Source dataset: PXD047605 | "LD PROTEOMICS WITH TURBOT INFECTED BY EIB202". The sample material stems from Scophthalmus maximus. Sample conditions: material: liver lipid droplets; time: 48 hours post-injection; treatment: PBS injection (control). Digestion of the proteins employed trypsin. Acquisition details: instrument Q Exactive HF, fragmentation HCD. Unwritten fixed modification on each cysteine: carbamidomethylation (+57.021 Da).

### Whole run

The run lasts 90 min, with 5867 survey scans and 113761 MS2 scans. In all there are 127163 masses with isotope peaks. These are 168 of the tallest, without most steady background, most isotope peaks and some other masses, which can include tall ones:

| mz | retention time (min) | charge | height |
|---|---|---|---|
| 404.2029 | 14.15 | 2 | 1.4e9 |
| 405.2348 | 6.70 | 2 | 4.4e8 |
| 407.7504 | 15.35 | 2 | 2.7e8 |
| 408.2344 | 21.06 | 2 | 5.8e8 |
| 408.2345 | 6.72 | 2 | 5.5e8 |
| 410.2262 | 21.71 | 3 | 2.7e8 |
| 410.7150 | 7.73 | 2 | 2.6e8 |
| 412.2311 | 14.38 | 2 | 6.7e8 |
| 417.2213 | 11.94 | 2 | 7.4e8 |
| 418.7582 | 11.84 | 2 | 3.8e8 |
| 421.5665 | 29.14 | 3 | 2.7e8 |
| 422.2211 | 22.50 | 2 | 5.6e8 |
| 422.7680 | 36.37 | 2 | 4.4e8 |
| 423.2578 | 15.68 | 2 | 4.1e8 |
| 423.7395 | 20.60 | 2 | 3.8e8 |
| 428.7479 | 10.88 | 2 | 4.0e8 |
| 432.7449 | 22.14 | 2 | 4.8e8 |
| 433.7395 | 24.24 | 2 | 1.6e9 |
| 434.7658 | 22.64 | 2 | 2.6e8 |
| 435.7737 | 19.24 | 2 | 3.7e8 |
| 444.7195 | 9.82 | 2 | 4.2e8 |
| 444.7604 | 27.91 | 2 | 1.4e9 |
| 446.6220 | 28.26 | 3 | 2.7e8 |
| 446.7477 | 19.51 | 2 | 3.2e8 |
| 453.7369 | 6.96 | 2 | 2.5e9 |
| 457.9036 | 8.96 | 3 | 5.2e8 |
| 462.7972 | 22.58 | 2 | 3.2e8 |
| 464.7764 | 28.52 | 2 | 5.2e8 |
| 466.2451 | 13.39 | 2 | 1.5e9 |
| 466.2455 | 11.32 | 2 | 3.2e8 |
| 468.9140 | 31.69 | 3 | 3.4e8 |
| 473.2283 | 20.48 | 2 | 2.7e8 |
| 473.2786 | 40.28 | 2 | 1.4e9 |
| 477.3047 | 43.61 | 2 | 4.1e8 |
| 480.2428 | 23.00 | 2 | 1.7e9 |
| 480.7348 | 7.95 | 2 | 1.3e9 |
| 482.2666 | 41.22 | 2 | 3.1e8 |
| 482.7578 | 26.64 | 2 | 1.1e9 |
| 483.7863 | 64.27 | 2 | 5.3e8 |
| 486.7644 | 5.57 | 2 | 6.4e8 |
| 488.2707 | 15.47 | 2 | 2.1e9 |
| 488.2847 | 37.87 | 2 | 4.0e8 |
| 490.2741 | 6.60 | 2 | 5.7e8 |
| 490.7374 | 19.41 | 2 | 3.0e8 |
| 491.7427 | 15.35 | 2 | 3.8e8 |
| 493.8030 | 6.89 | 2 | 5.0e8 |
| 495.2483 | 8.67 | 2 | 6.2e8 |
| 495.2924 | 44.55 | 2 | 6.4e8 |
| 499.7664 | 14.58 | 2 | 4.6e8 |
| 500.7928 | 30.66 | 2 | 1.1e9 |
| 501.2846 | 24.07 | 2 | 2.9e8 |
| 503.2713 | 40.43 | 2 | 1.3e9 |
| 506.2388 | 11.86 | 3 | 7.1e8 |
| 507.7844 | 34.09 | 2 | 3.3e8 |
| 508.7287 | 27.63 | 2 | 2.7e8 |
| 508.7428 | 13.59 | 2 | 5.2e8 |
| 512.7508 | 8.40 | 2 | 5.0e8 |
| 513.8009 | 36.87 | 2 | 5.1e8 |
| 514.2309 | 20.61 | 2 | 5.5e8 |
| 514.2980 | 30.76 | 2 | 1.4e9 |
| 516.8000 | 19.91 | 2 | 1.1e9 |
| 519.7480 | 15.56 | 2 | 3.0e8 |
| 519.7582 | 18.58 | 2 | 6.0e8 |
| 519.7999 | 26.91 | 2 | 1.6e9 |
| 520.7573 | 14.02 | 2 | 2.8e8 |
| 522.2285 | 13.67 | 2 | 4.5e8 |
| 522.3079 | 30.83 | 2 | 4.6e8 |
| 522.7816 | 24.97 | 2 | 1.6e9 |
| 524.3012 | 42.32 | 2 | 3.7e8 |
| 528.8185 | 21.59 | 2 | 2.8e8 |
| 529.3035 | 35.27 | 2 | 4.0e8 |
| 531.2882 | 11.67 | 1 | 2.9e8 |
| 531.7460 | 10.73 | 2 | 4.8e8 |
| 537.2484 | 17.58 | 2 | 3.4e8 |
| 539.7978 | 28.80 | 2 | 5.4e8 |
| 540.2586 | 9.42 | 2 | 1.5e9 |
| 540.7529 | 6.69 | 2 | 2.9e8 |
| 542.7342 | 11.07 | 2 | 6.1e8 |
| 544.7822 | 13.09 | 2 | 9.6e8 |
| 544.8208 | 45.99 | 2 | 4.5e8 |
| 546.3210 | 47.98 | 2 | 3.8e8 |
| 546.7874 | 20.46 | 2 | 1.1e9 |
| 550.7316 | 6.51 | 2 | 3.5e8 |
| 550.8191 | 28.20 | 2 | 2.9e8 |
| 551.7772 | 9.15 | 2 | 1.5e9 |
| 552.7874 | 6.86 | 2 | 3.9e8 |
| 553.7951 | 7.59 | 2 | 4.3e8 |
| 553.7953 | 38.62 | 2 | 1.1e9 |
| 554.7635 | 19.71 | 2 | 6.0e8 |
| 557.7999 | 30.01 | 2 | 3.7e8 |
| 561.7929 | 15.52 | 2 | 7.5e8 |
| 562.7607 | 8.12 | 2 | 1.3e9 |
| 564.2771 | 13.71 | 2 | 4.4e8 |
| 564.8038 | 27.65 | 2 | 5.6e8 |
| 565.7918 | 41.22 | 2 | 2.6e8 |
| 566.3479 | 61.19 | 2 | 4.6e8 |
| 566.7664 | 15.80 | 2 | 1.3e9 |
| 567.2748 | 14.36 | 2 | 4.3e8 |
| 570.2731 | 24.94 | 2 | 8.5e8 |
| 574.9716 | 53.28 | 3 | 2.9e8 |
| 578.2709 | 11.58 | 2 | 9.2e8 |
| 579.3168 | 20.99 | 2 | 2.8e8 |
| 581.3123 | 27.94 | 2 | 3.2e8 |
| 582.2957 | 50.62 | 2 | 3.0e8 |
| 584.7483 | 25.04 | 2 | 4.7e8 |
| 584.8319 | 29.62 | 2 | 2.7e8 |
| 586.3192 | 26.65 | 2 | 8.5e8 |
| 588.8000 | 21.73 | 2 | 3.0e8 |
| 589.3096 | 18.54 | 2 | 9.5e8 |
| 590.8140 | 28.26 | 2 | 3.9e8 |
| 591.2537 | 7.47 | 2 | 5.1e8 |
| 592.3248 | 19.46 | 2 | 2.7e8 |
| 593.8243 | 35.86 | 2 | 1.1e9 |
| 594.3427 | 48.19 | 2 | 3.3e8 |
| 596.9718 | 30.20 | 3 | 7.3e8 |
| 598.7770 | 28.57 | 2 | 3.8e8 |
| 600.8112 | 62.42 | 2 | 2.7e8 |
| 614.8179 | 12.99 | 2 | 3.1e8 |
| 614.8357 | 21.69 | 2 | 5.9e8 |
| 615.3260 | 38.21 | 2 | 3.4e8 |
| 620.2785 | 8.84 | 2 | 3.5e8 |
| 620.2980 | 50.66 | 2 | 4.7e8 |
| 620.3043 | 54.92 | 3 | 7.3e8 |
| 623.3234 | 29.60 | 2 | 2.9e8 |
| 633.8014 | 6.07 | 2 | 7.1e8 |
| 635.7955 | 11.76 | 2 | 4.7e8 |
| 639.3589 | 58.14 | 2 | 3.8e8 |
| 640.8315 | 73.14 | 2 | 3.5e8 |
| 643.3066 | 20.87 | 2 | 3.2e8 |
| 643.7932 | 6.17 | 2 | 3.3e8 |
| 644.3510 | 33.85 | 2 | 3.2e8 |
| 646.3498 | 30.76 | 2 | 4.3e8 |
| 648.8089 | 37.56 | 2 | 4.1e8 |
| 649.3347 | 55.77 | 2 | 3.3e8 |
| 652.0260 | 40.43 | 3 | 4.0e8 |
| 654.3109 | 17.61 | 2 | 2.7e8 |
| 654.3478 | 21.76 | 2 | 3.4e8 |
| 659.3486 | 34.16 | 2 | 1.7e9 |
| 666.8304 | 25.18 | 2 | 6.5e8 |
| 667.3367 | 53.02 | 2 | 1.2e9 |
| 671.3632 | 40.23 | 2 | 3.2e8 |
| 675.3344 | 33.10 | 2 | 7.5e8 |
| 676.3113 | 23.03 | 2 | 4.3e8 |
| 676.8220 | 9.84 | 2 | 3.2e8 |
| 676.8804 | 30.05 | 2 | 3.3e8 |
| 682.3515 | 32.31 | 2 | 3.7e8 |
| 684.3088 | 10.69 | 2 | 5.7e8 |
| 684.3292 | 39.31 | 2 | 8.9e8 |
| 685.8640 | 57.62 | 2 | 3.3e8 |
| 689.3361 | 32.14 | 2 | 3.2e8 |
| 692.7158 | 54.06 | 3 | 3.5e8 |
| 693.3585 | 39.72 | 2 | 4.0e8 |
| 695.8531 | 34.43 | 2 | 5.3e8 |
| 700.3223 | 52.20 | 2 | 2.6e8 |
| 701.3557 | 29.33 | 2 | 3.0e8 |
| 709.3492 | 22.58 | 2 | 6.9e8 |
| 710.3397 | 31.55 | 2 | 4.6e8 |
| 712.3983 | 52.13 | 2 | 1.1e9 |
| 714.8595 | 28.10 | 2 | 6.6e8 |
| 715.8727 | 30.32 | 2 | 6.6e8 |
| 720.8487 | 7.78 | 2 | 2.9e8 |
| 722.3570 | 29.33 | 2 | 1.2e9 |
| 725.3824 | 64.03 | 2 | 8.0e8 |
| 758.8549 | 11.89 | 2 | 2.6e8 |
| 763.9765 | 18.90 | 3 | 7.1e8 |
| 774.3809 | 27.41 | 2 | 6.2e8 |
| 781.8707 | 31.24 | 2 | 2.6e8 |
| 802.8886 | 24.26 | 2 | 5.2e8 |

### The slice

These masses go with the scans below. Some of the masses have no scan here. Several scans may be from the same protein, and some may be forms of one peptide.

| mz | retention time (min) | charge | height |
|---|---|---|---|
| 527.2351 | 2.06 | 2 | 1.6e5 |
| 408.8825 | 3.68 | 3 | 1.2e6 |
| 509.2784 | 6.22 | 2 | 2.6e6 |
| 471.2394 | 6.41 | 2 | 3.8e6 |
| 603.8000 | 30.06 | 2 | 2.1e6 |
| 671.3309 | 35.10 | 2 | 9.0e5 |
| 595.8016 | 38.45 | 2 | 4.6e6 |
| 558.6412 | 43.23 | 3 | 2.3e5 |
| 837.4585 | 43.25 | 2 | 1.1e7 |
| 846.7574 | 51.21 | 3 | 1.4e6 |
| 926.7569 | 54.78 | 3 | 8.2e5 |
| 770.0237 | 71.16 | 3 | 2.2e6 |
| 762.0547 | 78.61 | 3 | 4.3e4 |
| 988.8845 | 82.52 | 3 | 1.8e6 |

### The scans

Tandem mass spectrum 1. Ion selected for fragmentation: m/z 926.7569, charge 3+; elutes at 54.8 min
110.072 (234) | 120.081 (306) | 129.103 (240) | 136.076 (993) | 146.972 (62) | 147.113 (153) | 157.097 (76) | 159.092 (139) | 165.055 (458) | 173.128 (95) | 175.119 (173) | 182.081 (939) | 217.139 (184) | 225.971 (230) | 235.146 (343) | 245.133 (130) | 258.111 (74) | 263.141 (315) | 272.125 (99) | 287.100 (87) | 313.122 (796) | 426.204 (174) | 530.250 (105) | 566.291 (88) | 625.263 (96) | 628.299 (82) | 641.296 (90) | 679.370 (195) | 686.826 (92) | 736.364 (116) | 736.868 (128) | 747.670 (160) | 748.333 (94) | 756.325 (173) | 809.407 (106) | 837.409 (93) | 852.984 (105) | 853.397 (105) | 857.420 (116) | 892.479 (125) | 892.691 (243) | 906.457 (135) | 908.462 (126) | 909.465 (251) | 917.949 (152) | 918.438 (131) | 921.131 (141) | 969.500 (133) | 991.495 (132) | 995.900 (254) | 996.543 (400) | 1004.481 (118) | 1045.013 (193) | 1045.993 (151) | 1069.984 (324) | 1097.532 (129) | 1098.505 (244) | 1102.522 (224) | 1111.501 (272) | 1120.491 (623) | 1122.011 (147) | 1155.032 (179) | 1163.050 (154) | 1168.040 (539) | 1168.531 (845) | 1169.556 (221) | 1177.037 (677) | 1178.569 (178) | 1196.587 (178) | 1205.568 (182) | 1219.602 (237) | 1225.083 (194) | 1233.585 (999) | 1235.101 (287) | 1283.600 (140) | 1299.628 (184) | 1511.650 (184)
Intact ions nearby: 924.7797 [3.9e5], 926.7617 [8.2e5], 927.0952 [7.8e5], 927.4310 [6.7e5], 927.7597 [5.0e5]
Proposed peptide: VYYSQGPKDEDNDYIVDHTIIMY
P(correct): 0.90
Protein: Uncharacterized protein (F2P81_015541, A0A6A4SQG3)
Peak identities: 182.081 = y(1), 313.122 = y(2), 991.495 = y(8), 263.141 = b(2), 426.204 = b(3), 641.296 = b(5), 1511.650 = b(13), 756.325 = b(13)^2+, 1069.984 = b(18)^2+, 1120.491 = b(19)^2+, 1177.037 = b(20)^2+, 1233.585 = b(21)^2+, 245.133 = b(2)-H2O, 1111.501 = b(19)-H2O^2+, 1168.040 = b(20)-H2O^2+, 1168.531 = b(20)-NH3^2+, 1225.083 = b(21)-NH3^2+, 235.146 = a(2), 110.072 = Imm-H, 136.076 = Imm-Y

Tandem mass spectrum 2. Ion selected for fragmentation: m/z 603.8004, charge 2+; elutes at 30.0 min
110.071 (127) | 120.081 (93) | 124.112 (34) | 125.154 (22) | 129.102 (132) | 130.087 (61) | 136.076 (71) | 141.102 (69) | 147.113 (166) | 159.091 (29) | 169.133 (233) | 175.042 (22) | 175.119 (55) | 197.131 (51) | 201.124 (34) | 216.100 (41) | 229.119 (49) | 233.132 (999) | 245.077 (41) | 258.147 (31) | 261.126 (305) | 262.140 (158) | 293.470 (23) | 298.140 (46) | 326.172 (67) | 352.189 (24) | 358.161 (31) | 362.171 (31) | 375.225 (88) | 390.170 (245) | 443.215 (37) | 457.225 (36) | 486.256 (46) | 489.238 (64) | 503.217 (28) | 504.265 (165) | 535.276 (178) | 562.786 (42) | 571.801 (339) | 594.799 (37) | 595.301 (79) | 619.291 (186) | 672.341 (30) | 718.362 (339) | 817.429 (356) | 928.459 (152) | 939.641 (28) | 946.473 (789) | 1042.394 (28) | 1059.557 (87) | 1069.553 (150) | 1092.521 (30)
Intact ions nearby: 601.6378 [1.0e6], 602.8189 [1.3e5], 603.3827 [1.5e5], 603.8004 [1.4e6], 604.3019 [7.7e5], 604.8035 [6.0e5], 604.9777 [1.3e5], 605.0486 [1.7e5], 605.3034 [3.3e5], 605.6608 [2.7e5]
Proposed peptide: M(+15.99)IEVVDEIDK
P(correct): 0.99
Protein: Uncharacterized protein (F2P81_015541, A0A6A4SQG3)
Peak identities: 147.113 = y(1), 262.140 = y(2), 375.225 = y(3), 504.265 = y(4), 619.291 = y(5), 718.362 = y(6), 817.429 = y(7), 946.473 = y(8), 1059.557 = y(9), 261.126 = b(2), 390.170 = b(3), 489.238 = b(4), 129.102 = y(1)-H2O, 130.087 = y(1)-NH3, 486.256 = y(4)-H2O, 928.459 = y(8)-H2O, 326.172 = b(3)-CH4SO, 233.132 = a(2), 362.171 = a(3), 571.801 = parent-CH4SO^2+, 594.799 = parent-H2O^2+, 201.124 = EV-CO internal, 229.119 = EV internal, 245.077 = DE internal, 358.161 = DEI internal, 443.215 = EVVD internal

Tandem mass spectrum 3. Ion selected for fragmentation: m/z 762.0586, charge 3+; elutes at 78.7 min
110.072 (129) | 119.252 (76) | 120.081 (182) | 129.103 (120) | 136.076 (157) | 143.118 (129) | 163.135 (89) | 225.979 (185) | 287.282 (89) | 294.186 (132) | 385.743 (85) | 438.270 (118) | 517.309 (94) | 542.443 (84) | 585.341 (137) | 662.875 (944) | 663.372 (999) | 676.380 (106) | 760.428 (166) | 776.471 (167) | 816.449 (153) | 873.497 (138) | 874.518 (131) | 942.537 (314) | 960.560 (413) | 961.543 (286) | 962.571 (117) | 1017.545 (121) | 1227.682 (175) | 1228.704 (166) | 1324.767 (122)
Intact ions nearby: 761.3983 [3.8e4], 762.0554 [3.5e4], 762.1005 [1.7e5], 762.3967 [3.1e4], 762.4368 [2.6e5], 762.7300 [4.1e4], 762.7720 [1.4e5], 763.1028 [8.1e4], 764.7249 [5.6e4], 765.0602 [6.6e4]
Proposed peptide: no confident match

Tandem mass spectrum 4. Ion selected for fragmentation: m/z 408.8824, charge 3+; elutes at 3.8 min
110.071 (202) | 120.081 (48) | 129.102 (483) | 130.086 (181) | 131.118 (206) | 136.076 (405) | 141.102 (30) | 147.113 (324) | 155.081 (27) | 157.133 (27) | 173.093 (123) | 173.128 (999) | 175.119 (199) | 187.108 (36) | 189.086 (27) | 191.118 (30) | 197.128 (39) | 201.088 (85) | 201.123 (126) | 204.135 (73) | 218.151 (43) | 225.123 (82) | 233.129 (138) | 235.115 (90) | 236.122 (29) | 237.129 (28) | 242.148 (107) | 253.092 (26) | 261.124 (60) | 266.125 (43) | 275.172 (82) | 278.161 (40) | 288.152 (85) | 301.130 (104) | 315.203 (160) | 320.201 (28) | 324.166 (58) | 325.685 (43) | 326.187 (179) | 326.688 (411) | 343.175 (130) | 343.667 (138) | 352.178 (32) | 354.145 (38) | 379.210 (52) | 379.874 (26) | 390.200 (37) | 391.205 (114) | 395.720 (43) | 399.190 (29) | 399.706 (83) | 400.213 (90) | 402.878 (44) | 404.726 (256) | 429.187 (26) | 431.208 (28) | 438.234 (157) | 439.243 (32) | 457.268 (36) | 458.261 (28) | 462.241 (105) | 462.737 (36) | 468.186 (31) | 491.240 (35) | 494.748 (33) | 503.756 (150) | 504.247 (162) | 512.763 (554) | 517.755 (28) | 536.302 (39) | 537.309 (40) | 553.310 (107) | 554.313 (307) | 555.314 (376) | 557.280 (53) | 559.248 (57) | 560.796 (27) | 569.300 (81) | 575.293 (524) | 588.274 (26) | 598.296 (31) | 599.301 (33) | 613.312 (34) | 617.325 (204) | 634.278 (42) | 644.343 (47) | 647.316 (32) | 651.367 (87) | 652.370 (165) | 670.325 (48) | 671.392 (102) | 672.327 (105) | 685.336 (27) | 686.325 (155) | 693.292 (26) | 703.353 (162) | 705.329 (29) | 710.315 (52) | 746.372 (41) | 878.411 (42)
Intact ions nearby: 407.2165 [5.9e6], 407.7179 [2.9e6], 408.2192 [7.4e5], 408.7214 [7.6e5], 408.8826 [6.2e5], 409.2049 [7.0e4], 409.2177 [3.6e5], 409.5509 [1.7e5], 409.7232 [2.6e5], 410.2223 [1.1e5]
Proposed peptide: SLTDHNNKPAK
P(correct): 0.99
Protein: Uncharacterized protein (F2P81_015541, A0A6A4SQG3)
Peak identities: 147.113 = y(1), 218.151 = y(2), 315.203 = y(3), 671.392 = y(6), 404.726 = y(7)^2+, 462.241 = y(8)^2+, 512.763 = y(9)^2+, 569.300 = y(10)^2+, 379.874 = y(10)^3+, 201.123 = b(2), 504.247 = b(9)^2+, 129.102 = y(1)-H2O, 130.086 = y(1)-NH3, 503.756 = y(9)-H2O^2+, 560.796 = y(10)-NH3^2+, 399.190 = b(4)-H2O, 173.128 = a(2), 402.878 = parent-H2O^3+, 468.186 = TDHN internal, 110.071 = Imm-H

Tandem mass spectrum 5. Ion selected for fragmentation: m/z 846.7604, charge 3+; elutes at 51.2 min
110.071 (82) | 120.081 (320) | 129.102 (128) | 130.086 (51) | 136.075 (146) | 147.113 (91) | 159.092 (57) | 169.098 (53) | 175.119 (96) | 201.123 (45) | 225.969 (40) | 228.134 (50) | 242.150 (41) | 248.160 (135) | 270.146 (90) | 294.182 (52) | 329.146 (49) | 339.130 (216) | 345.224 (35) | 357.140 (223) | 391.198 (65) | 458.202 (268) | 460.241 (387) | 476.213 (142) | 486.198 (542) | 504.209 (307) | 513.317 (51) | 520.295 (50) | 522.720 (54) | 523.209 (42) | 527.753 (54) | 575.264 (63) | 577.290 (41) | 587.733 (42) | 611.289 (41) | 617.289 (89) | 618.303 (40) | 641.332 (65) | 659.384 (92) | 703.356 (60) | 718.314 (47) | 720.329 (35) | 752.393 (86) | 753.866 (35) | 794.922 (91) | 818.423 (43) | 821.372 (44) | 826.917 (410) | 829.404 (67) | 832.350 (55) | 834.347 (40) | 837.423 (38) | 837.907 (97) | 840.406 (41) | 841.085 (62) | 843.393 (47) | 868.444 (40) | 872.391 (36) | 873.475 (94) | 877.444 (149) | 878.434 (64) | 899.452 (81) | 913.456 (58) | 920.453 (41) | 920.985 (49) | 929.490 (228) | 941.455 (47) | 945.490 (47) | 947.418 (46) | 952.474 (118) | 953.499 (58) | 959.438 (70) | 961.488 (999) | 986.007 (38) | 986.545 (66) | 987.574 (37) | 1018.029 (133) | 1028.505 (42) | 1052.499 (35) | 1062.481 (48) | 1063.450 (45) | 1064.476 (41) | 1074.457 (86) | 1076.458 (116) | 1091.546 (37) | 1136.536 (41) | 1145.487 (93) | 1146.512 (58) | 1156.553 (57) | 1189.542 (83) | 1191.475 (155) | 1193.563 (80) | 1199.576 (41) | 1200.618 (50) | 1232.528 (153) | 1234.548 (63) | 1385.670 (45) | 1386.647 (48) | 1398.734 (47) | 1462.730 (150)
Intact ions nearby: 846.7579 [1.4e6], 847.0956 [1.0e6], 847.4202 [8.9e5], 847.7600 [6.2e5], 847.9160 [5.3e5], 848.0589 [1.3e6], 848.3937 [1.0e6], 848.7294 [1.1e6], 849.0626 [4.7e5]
Proposed peptide: (-17.03)-QTGSFLPATPGLGM(+15.99)HVEIKDPDTK
P(correct): 0.99
Protein: GOLD domain-containing protein (F2P81_011878, A0A6A4SN29)
Peak identities: 147.113 = y(1), 248.160 = y(2), 460.241 = y(4), 575.264 = y(5), 703.356 = y(6), 945.490 = y(8), 1385.670 = y(12), 826.917 = y(15)^2+, 877.444 = y(16)^2+, 961.488 = y(18)^2+, 1018.029 = y(19)^2+, 357.140 = b(4), 504.209 = b(5), 617.289 = b(6), 129.102 = y(1)-H2O, 130.086 = y(1)-NH3, 794.922 = y(15)-CH4SO^2+, 868.444 = y(16)-H2O^2+, 929.490 = y(18)-CH4SO^2+, 952.474 = y(18)-H2O^2+, 339.130 = b(4)-H2O, 486.198 = b(5)-H2O, 329.146 = a(4), 476.213 = a(5), 841.085 = parent-NH3^3+, 169.098 = PA internal, 228.134 = GLG internal, 270.146 = PAT internal, 110.071 = Imm-H, 120.081 = Imm-F

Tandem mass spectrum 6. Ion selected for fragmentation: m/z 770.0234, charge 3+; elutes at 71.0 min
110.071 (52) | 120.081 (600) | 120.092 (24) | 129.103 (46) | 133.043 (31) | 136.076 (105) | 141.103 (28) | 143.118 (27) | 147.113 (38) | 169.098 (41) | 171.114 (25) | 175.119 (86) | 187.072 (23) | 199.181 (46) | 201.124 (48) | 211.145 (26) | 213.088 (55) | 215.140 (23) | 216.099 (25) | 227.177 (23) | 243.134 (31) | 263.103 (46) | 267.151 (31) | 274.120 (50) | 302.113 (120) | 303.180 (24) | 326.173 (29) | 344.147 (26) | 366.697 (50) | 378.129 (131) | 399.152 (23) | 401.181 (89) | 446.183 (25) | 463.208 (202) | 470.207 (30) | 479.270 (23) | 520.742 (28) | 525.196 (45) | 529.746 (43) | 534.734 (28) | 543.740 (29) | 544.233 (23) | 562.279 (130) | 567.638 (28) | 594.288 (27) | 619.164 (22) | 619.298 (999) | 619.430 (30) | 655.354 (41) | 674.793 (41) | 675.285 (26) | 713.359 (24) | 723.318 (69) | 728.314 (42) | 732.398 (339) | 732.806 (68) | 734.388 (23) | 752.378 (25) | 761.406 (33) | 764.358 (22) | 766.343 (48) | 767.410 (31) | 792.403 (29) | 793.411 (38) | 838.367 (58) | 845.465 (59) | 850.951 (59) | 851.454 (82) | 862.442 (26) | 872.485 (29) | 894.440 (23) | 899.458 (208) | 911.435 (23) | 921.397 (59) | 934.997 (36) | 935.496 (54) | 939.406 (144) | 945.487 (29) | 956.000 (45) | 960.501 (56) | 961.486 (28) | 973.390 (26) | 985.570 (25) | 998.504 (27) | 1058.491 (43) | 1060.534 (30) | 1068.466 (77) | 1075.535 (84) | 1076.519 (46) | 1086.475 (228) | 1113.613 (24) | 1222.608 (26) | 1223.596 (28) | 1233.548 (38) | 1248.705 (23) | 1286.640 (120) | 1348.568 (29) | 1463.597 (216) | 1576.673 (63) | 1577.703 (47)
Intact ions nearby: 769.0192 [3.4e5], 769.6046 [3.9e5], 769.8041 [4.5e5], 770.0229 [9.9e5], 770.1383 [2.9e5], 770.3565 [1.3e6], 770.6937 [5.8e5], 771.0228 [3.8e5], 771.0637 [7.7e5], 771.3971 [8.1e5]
Proposed peptide: LEVHDEDTFFDDLLGVCQR
P(correct): 0.99
Protein: C2 domain-containing protein (LOC118313884, A0A8D3B6Q1)
Peak identities: 175.119 = y(1), 303.180 = y(2), 463.208 = y(3), 562.279 = y(4), 619.298 = y(5), 366.697 = y(6)^2+, 845.465 = y(7), 960.501 = y(8), 1075.535 = y(9), 1222.608 = y(10), 243.134 = b(2), 479.270 = b(4), 594.288 = b(5), 723.318 = b(6), 838.367 = b(7), 939.406 = b(8), 470.207 = b(8)^2+, 1086.475 = b(9), 543.740 = b(9)^2+, 1233.548 = b(10), 1348.568 = b(11), 674.793 = b(11)^2+, 1463.597 = b(12), 1576.673 = b(13), 446.183 = y(3)-NH3, 1058.491 = y(9)-NH3, 529.746 = y(9)-NH3^2+, 921.397 = b(8)-H2O, 1068.466 = b(9)-H2O, 534.734 = b(9)-H2O^2+, 215.140 = a(2), 764.358 = parent-NH3^3+, 143.118 = LG-CO internal, 171.114 = LG internal, 199.181 = LL-CO internal, 227.177 = LL internal, 263.103 = FD internal, 344.147 = DDL internal, 378.129 = FDD internal, 525.196 = FFDD internal, 110.071 = Imm-H, 120.081 = Imm-F, 133.043 = Imm-C(cam)

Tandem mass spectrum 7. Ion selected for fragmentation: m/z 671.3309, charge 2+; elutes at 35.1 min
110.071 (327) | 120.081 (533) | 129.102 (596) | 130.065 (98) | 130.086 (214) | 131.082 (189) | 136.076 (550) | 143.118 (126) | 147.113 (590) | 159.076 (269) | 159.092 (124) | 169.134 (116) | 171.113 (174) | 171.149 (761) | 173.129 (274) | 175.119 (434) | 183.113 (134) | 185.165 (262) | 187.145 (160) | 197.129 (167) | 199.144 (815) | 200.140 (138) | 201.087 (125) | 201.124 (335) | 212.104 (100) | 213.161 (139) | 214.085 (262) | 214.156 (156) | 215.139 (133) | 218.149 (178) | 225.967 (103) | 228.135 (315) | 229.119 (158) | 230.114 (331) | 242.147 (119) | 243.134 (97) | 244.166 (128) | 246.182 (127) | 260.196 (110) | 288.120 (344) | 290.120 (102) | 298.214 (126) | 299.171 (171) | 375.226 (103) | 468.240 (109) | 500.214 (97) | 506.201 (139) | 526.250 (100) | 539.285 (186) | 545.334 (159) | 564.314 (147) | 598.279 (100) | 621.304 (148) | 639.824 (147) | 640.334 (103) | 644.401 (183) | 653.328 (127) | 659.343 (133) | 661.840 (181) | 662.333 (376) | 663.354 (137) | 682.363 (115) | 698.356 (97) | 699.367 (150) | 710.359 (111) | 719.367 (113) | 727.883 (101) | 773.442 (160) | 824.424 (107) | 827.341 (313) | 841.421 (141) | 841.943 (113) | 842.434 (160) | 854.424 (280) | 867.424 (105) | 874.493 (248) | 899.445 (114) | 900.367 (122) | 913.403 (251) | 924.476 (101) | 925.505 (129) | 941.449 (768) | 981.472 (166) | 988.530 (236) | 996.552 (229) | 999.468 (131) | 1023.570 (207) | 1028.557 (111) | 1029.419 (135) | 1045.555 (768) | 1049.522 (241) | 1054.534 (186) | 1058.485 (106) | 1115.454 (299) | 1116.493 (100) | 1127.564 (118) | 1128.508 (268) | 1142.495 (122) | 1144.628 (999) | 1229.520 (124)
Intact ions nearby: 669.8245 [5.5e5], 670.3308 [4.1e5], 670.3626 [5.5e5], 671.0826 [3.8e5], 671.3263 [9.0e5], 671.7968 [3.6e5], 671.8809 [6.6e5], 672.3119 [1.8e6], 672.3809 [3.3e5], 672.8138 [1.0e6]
Proposed peptide: SAEISGSIAGYMR
P(correct): 0.75
Other candidates: anything else (0.25)
Protein: Uncharacterized protein (F2P81_015541, A0A6A4SQG3), if the peptide is right
Peak identities: 175.119 = y(1), 526.250 = y(4), 710.359 = y(6), 854.424 = y(8), 941.449 = y(9), 1054.534 = y(10), 159.076 = b(2), 288.120 = b(3), 131.082 = a(2), 662.333 = parent-H2O^2+, 136.076 = Imm-Y
Further peaks fit a co-eluting peptide: VVVGNTEVGIEVK, 2+, precursor 671.88. Ions: 147.113 = y(1), 199.144 = b(2), 246.182 = y(2), 298.214 = b(3), 375.226 = y(3), 644.401 = y(6), 699.367 = b(7), 773.442 = y(7), 874.493 = y(8), 988.530 = y(9), 1045.555 = y(10), 1144.628 = y(11)

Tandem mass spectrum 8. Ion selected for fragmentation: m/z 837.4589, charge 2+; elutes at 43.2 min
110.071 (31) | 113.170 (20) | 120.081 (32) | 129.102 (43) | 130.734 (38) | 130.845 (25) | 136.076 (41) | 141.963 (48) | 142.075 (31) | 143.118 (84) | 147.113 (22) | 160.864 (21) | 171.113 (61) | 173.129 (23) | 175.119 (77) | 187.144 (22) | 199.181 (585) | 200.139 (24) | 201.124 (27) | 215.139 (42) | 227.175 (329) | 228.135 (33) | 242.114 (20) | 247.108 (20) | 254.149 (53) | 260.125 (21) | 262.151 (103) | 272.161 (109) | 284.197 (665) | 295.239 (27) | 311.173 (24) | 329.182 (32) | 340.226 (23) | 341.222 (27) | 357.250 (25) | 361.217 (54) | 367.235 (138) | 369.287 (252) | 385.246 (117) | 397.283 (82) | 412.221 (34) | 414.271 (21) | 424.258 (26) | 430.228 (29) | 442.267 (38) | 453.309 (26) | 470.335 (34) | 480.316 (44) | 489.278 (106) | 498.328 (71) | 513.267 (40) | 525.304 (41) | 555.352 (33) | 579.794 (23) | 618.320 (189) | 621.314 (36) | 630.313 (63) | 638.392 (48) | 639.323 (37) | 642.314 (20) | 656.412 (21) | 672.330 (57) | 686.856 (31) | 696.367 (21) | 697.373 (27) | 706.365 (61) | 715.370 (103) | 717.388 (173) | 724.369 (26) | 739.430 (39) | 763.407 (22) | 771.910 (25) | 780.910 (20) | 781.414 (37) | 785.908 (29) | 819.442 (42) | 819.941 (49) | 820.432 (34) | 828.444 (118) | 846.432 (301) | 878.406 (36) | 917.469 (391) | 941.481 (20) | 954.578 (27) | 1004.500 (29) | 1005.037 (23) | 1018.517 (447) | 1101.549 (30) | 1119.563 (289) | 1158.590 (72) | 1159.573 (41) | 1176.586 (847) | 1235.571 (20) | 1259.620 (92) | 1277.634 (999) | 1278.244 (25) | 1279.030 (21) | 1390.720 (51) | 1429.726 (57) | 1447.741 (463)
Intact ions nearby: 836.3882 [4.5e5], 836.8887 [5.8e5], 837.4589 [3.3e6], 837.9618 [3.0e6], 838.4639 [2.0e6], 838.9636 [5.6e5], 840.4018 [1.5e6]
Proposed peptide: LIGLTGTTAEVEQVSR
P(correct): 0.99
Protein: Uncharacterized protein (F2P81_015541, A0A6A4SQG3)
Peak identities: 175.119 = y(1), 262.151 = y(2), 361.217 = y(3), 489.278 = y(4), 618.320 = y(5), 717.388 = y(6), 846.432 = y(7), 917.469 = y(8), 1018.517 = y(9), 1119.563 = y(10), 1176.586 = y(11), 1277.634 = y(12), 639.323 = y(12)^2+, 1390.720 = y(13), 1447.741 = y(14), 724.369 = y(14)^2+, 780.910 = y(15)^2+, 227.175 = b(2), 284.197 = b(3), 397.283 = b(4), 498.328 = b(5), 555.352 = b(6), 1101.549 = y(10)-H2O, 579.794 = y(11)-H2O^2+, 1259.620 = y(12)-H2O, 630.313 = y(12)-H2O^2+, 686.856 = y(13)-H2O^2+, 1429.726 = y(14)-H2O, 715.370 = y(14)-H2O^2+, 771.910 = y(15)-H2O^2+, 480.316 = b(5)-H2O, 638.392 = b(7)-H2O, 739.430 = b(8)-H2O, 199.181 = a(2), 369.287 = a(4), 470.335 = a(5), 828.444 = parent-H2O^2+, 143.118 = IG-CO internal, 171.113 = IG internal, 187.144 = LT-CO internal, 200.139 = QV-CO internal, 215.139 = LT internal, 228.135 = QV internal, 242.114 = TGT-H2O internal, 254.149 = GLT-H2O internal, 260.125 = TGT internal, 272.161 = GLT internal, 329.182 = GLTG internal, 385.246 = IGLT internal, 781.414 = y(15)^2+ isotope

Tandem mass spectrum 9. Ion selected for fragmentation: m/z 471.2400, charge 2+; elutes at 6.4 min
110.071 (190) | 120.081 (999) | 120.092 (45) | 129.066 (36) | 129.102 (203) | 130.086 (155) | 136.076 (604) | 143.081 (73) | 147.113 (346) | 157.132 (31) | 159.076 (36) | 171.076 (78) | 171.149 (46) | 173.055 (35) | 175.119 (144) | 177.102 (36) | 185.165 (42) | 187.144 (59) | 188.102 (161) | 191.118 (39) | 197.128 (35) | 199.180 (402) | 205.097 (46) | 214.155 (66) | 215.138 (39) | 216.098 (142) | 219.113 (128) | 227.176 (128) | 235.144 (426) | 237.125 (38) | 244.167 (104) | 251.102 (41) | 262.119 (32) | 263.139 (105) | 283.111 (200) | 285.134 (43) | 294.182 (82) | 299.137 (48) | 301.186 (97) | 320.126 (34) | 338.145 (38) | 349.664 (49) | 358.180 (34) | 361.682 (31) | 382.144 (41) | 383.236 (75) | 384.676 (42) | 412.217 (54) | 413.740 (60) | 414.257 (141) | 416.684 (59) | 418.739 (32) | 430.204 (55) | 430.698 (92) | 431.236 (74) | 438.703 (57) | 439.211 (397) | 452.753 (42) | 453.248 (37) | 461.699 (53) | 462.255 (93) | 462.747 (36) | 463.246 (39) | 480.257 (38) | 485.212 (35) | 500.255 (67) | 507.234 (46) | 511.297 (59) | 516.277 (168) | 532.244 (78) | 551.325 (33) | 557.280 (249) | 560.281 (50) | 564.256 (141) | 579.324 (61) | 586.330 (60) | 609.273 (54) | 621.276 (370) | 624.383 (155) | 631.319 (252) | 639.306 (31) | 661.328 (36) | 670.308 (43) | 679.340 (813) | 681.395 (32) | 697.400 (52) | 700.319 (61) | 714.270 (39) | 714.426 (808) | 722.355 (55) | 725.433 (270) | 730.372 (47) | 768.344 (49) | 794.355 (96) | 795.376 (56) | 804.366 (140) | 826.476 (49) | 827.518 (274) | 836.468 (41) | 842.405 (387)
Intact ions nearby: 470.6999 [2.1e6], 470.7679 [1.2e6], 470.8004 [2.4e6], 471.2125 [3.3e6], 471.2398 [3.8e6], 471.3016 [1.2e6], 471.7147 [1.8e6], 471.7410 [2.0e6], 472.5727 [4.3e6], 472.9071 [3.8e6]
Proposed peptide: VYYSQGPK
P(correct): 0.99
Protein: Uncharacterized protein (F2P81_015541, A0A6A4SQG3)
Peak identities: 147.113 = y(1), 244.167 = y(2), 301.186 = y(3), 516.277 = y(5), 679.340 = y(6), 842.405 = y(7), 263.139 = b(2), 129.102 = y(1)-H2O, 130.086 = y(1)-NH3, 412.217 = y(4)-NH3, 661.328 = y(6)-H2O, 235.144 = a(2), 136.076 = Imm-Y

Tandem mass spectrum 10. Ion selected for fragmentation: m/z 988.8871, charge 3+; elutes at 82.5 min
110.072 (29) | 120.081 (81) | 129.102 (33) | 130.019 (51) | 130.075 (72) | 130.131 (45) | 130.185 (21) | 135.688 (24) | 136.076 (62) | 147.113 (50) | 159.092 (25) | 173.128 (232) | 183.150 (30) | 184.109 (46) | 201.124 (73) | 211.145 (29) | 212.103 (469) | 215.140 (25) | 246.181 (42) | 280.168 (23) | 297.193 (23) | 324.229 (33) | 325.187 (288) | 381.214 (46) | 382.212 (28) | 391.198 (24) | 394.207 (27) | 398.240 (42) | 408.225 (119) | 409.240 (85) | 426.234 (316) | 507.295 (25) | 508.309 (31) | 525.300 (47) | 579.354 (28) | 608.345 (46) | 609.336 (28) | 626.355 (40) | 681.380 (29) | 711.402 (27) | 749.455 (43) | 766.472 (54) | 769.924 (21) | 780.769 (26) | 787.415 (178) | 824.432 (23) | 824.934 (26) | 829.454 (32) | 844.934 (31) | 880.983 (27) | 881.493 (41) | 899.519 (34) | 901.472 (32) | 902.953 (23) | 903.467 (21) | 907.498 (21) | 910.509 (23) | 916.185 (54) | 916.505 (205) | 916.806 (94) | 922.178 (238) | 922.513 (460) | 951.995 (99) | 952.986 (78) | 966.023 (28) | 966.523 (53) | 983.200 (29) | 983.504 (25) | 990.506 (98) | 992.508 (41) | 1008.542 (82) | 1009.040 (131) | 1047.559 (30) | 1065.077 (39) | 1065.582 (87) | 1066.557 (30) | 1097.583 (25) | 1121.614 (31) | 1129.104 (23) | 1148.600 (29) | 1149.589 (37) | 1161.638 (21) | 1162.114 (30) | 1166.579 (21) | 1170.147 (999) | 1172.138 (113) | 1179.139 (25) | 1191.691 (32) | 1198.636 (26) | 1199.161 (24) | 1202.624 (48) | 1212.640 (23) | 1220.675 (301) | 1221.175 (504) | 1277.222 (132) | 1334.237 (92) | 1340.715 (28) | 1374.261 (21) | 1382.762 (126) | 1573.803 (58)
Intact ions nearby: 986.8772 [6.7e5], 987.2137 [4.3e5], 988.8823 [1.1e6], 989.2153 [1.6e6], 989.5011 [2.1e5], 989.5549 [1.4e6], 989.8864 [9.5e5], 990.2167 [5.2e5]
Proposed peptide: SLPNLTPLLITIDPDRDTPEALAVYVK
P(correct): 0.90
Protein: Uncharacterized protein (F2P81_015541, A0A6A4SQG3)
Peak identities: 147.113 = y(1), 246.181 = y(2), 409.240 = y(3), 508.309 = y(4), 579.354 = y(5), 681.380 = y(12)^2+, 1573.803 = y(14), 787.415 = y(14)^2+, 844.934 = y(15)^2+, 901.472 = y(16)^2+, 951.995 = y(17)^2+, 1008.542 = y(18)^2+, 1065.077 = y(19)^2+, 1121.614 = y(20)^2+, 1170.147 = y(21)^2+, 1220.675 = y(22)^2+, 1277.222 = y(23)^2+, 1334.237 = y(24)^2+, 1382.762 = y(25)^2+, 922.178 = y(25)^3+, 201.124 = b(2), 525.300 = b(5), 626.355 = b(6), 129.102 = y(1)-H2O, 1161.638 = y(21)-NH3^2+, 1374.261 = y(25)-NH3^2+, 280.168 = b(3)-H2O, 394.207 = b(4)-H2O, 507.295 = b(5)-H2O, 608.345 = b(6)-H2O, 609.336 = b(6)-NH3, 173.128 = a(2), 983.200 = parent-NH3^3+, 324.229 = PLL internal, 325.187 = LPN internal, 426.234 = PNLT internal, 136.076 = Imm-Y, 922.513 = y(25)^3+ isotope, 1009.040 = y(18)^2+ isotope, 1065.582 = y(19)^2+ isotope, 1221.175 = y(22)^2+ isotope

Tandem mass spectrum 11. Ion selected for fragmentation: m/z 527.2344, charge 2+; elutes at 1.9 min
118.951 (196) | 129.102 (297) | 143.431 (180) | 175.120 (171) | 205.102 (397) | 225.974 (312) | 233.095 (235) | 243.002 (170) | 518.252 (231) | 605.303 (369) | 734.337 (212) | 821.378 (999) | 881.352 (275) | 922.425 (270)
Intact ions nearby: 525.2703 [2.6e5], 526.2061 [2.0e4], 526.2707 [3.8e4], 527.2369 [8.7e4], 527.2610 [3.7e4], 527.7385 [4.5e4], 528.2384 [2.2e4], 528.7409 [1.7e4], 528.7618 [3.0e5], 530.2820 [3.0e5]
Proposed peptide: MTSESTNQR
P(correct): 0.99
Protein: GOLD domain-containing protein (F2P81_011878, A0A6A4SN29)
Peak identities: 175.120 = y(1), 605.303 = y(5), 821.378 = y(7), 922.425 = y(8), 233.095 = b(2), 205.102 = a(2)

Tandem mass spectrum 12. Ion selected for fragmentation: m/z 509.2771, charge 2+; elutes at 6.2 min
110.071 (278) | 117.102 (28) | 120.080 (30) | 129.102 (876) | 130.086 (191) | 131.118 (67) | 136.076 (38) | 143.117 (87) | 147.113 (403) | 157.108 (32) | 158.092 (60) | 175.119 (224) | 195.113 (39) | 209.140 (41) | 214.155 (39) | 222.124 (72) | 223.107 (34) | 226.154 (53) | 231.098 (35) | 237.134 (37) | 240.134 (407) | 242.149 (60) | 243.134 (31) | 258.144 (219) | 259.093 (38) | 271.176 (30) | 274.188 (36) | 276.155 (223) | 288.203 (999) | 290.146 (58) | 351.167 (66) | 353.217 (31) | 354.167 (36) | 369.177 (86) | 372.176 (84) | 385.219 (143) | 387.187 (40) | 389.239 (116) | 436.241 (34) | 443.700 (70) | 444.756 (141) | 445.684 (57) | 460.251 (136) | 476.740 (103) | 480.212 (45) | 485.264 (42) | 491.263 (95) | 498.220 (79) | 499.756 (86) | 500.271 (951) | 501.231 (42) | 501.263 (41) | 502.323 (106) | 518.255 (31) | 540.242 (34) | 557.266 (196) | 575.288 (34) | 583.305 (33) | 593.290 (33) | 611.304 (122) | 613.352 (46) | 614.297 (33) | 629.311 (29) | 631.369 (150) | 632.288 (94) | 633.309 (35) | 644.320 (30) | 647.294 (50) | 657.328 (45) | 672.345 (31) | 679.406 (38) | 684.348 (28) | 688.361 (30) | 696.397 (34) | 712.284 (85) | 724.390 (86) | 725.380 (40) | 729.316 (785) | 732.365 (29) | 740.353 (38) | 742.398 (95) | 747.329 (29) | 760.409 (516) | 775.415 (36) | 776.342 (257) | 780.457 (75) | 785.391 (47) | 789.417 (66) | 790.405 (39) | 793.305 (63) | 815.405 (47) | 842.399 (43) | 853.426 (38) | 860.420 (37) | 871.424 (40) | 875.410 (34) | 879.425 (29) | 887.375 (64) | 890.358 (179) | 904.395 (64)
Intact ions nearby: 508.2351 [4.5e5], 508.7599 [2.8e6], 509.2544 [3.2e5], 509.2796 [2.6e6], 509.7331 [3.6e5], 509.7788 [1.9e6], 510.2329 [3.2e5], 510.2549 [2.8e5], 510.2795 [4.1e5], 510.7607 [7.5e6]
Proposed peptide: EKEELIEK
P(correct): 0.99
Protein: Uncharacterized protein (F2P81_015541, A0A6A4SQG3)
Peak identities: 147.113 = y(1), 276.155 = y(2), 389.239 = y(3), 502.323 = y(4), 631.369 = y(5), 760.409 = y(6), 444.756 = y(7)^2+, 258.144 = b(2), 387.187 = b(3), 629.311 = b(5), 742.398 = b(6), 129.102 = y(1)-H2O, 130.086 = y(1)-NH3, 613.352 = y(5)-H2O, 436.241 = y(7)-NH3^2+, 240.134 = b(2)-H2O, 369.177 = b(3)-H2O, 498.220 = b(4)-H2O, 611.304 = b(5)-H2O, 724.390 = b(6)-H2O, 853.426 = b(7)-H2O, 500.271 = parent-H2O^2+, 354.167 = EEL-H2O internal, 372.176 = EEL internal

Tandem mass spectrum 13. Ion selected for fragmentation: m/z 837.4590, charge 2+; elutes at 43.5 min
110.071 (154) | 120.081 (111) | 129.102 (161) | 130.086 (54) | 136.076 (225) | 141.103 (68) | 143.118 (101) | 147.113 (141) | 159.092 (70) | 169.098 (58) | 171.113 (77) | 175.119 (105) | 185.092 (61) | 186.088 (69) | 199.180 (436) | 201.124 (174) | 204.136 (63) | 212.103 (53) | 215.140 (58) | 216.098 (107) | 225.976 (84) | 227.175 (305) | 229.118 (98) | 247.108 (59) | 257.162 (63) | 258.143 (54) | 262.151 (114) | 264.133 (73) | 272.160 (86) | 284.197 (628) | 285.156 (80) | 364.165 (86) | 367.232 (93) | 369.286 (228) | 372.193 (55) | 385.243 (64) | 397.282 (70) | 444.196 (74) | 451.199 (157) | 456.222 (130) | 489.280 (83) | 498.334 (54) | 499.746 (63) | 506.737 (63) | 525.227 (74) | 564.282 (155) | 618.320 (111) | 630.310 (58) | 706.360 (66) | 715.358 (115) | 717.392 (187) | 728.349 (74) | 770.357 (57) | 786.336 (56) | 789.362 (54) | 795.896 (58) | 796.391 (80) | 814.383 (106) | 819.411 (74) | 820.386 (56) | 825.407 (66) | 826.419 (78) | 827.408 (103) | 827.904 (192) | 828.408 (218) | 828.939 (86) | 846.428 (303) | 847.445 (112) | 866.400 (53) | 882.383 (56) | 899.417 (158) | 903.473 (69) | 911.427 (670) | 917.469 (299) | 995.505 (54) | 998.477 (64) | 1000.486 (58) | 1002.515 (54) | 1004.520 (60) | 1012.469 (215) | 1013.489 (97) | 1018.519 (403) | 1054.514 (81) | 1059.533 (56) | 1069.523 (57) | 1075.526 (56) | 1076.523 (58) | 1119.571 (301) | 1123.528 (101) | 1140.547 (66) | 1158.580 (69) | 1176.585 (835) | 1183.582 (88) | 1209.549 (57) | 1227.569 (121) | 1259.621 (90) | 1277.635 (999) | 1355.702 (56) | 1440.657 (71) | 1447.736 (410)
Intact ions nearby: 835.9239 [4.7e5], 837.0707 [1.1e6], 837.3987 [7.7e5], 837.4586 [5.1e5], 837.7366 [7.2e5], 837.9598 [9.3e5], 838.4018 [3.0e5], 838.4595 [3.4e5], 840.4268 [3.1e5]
Same precursor as scan 8 and at about the same time. The peaks in common include scan 8's y(6), y(7), y(8), y(9), y(10), y(11), y(12) and y(14).
Proposed peptide: LIGLTGTTAEVEQVSR
P(correct): 0.99
Protein: Uncharacterized protein (F2P81_015541, A0A6A4SQG3)
Peak identities: 175.119 = y(1), 262.151 = y(2), 489.280 = y(4), 618.320 = y(5), 717.392 = y(6), 846.428 = y(7), 917.469 = y(8), 1018.519 = y(9), 1119.571 = y(10), 1176.585 = y(11), 1277.635 = y(12), 1447.736 = y(14), 227.175 = b(2), 284.197 = b(3), 397.282 = b(4), 498.334 = b(5), 1158.580 = y(11)-H2O, 1259.621 = y(12)-H2O, 630.310 = y(12)-H2O^2+, 715.358 = y(14)-H2O^2+, 199.180 = a(2), 369.286 = a(4), 828.939 = parent-NH3^2+, 143.118 = IG-CO internal, 171.113 = IG internal, 201.124 = EV-CO internal, 215.140 = LT internal, 229.118 = EV internal, 272.160 = GLT internal, 385.243 = IGLT internal

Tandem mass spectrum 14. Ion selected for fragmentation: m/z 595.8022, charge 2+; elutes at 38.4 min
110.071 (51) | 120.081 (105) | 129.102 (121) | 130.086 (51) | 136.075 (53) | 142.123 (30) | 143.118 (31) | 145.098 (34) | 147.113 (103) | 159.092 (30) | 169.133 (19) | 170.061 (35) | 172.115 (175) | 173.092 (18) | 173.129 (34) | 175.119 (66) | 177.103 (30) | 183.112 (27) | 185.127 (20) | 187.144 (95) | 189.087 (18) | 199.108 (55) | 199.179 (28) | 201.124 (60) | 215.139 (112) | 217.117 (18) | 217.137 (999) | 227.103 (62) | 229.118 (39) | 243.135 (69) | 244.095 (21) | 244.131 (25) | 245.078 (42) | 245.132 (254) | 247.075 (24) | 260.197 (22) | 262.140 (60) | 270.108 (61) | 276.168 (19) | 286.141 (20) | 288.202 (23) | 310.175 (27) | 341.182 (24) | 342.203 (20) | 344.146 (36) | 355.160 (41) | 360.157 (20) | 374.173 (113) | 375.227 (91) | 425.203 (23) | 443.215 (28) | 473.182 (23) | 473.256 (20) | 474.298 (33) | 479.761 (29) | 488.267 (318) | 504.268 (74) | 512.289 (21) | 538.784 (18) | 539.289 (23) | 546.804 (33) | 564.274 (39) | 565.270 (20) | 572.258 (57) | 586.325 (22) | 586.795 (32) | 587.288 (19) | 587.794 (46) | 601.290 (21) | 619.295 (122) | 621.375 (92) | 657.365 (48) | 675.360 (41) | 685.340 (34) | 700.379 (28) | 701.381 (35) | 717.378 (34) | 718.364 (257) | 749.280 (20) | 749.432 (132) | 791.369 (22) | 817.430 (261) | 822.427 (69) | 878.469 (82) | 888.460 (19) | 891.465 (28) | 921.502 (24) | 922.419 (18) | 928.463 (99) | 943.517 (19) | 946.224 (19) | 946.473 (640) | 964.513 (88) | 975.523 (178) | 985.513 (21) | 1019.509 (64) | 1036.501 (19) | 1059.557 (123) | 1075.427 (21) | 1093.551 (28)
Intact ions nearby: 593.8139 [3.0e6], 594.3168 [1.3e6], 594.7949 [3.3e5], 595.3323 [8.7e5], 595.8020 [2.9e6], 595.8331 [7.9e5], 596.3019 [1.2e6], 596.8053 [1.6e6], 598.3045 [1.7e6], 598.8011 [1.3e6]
Against scan 2, the neutral mass is about 16.00 Da lighter. The peaks in common include scan 2's y(2), y(3), y(4), y(5), y(6), y(7), y(8) and y(9). Shifted by that mass: that scan's b(2) to 245.132, b(3) to 374.173.
Proposed peptide: MIEVVDEIDK
P(correct): 0.99
Protein: Uncharacterized protein (F2P81_015541, A0A6A4SQG3)
Peak identities: 147.113 = y(1), 262.140 = y(2), 375.227 = y(3), 504.268 = y(4), 619.295 = y(5), 718.364 = y(6), 817.430 = y(7), 946.473 = y(8), 1059.557 = y(9), 245.132 = b(2), 374.173 = b(3), 129.102 = y(1)-H2O, 130.086 = y(1)-NH3, 244.131 = y(2)-H2O, 928.463 = y(8)-H2O, 217.137 = a(2), 586.795 = parent-H2O^2+, 587.288 = parent-NH3^2+, 201.124 = EV-CO internal, 215.139 = IE-CO internal, 229.118 = EV internal, 243.135 = IE internal, 245.078 = DE internal, 342.203 = IEV internal, 344.146 = VDE internal, 443.215 = EVVD internal

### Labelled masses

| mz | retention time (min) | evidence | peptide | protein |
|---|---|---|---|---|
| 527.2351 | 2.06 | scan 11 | MTSESTNQR | GOLD domain-containing protein (A0A6A4SN29) |
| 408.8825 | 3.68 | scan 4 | SLTDHNNKPAK | Uncharacterized protein (A0A6A4SQG3) |
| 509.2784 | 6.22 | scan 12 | EKEELIEK | Uncharacterized protein (A0A6A4SQG3) |
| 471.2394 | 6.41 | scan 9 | VYYSQGPK | Uncharacterized protein (A0A6A4SQG3) |
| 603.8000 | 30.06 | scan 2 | M(+15.99)IEVVDEIDK | Uncharacterized protein (A0A6A4SQG3) |
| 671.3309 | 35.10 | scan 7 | SAEISGSIAGYMR (uncertain) | Uncharacterized protein (A0A6A4SQG3), if the peptide is right |
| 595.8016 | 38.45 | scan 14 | MIEVVDEIDK | Uncharacterized protein (A0A6A4SQG3) |
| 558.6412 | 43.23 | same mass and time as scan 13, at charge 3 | LIGLTGTTAEVEQVSR | Uncharacterized protein (A0A6A4SQG3) |
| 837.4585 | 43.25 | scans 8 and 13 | LIGLTGTTAEVEQVSR | Uncharacterized protein (A0A6A4SQG3) |
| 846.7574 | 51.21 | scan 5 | (-17.03)-QTGSFLPATPGLGM(+15.99)HVEIKDPDTK | GOLD domain-containing protein (A0A6A4SN29) |
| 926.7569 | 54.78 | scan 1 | VYYSQGPKDEDNDYIVDHTIIMY | Uncharacterized protein (A0A6A4SQG3) |
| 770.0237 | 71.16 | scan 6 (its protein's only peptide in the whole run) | LEVHDEDTFFDDLLGVCQR | C2 domain-containing protein (A0A8D3B6Q1) (rests on one peptide) |
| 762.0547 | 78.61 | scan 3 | unknown | - |
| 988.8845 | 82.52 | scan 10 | SLPNLTPLLITIDPDRDTPEALAVYVK | Uncharacterized protein (A0A6A4SQG3) |

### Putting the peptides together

- Scans 1, 2, 4, 8, 9, 10, 12, 13 and 14: 7 peptides of Uncharacterized protein (F2P81_015541, A0A6A4SQG3). These scans cover residues 201-208, 224-234, 263-272, 275-301, 307-322 and 326-348 of its 2366 residues. Scan 7 may belong here too.
- Scans 5 and 11: 2 peptides of GOLD domain-containing protein (F2P81_011878, A0A6A4SN29). These scans cover residues 104-127 and 226-234 of its 267 residues.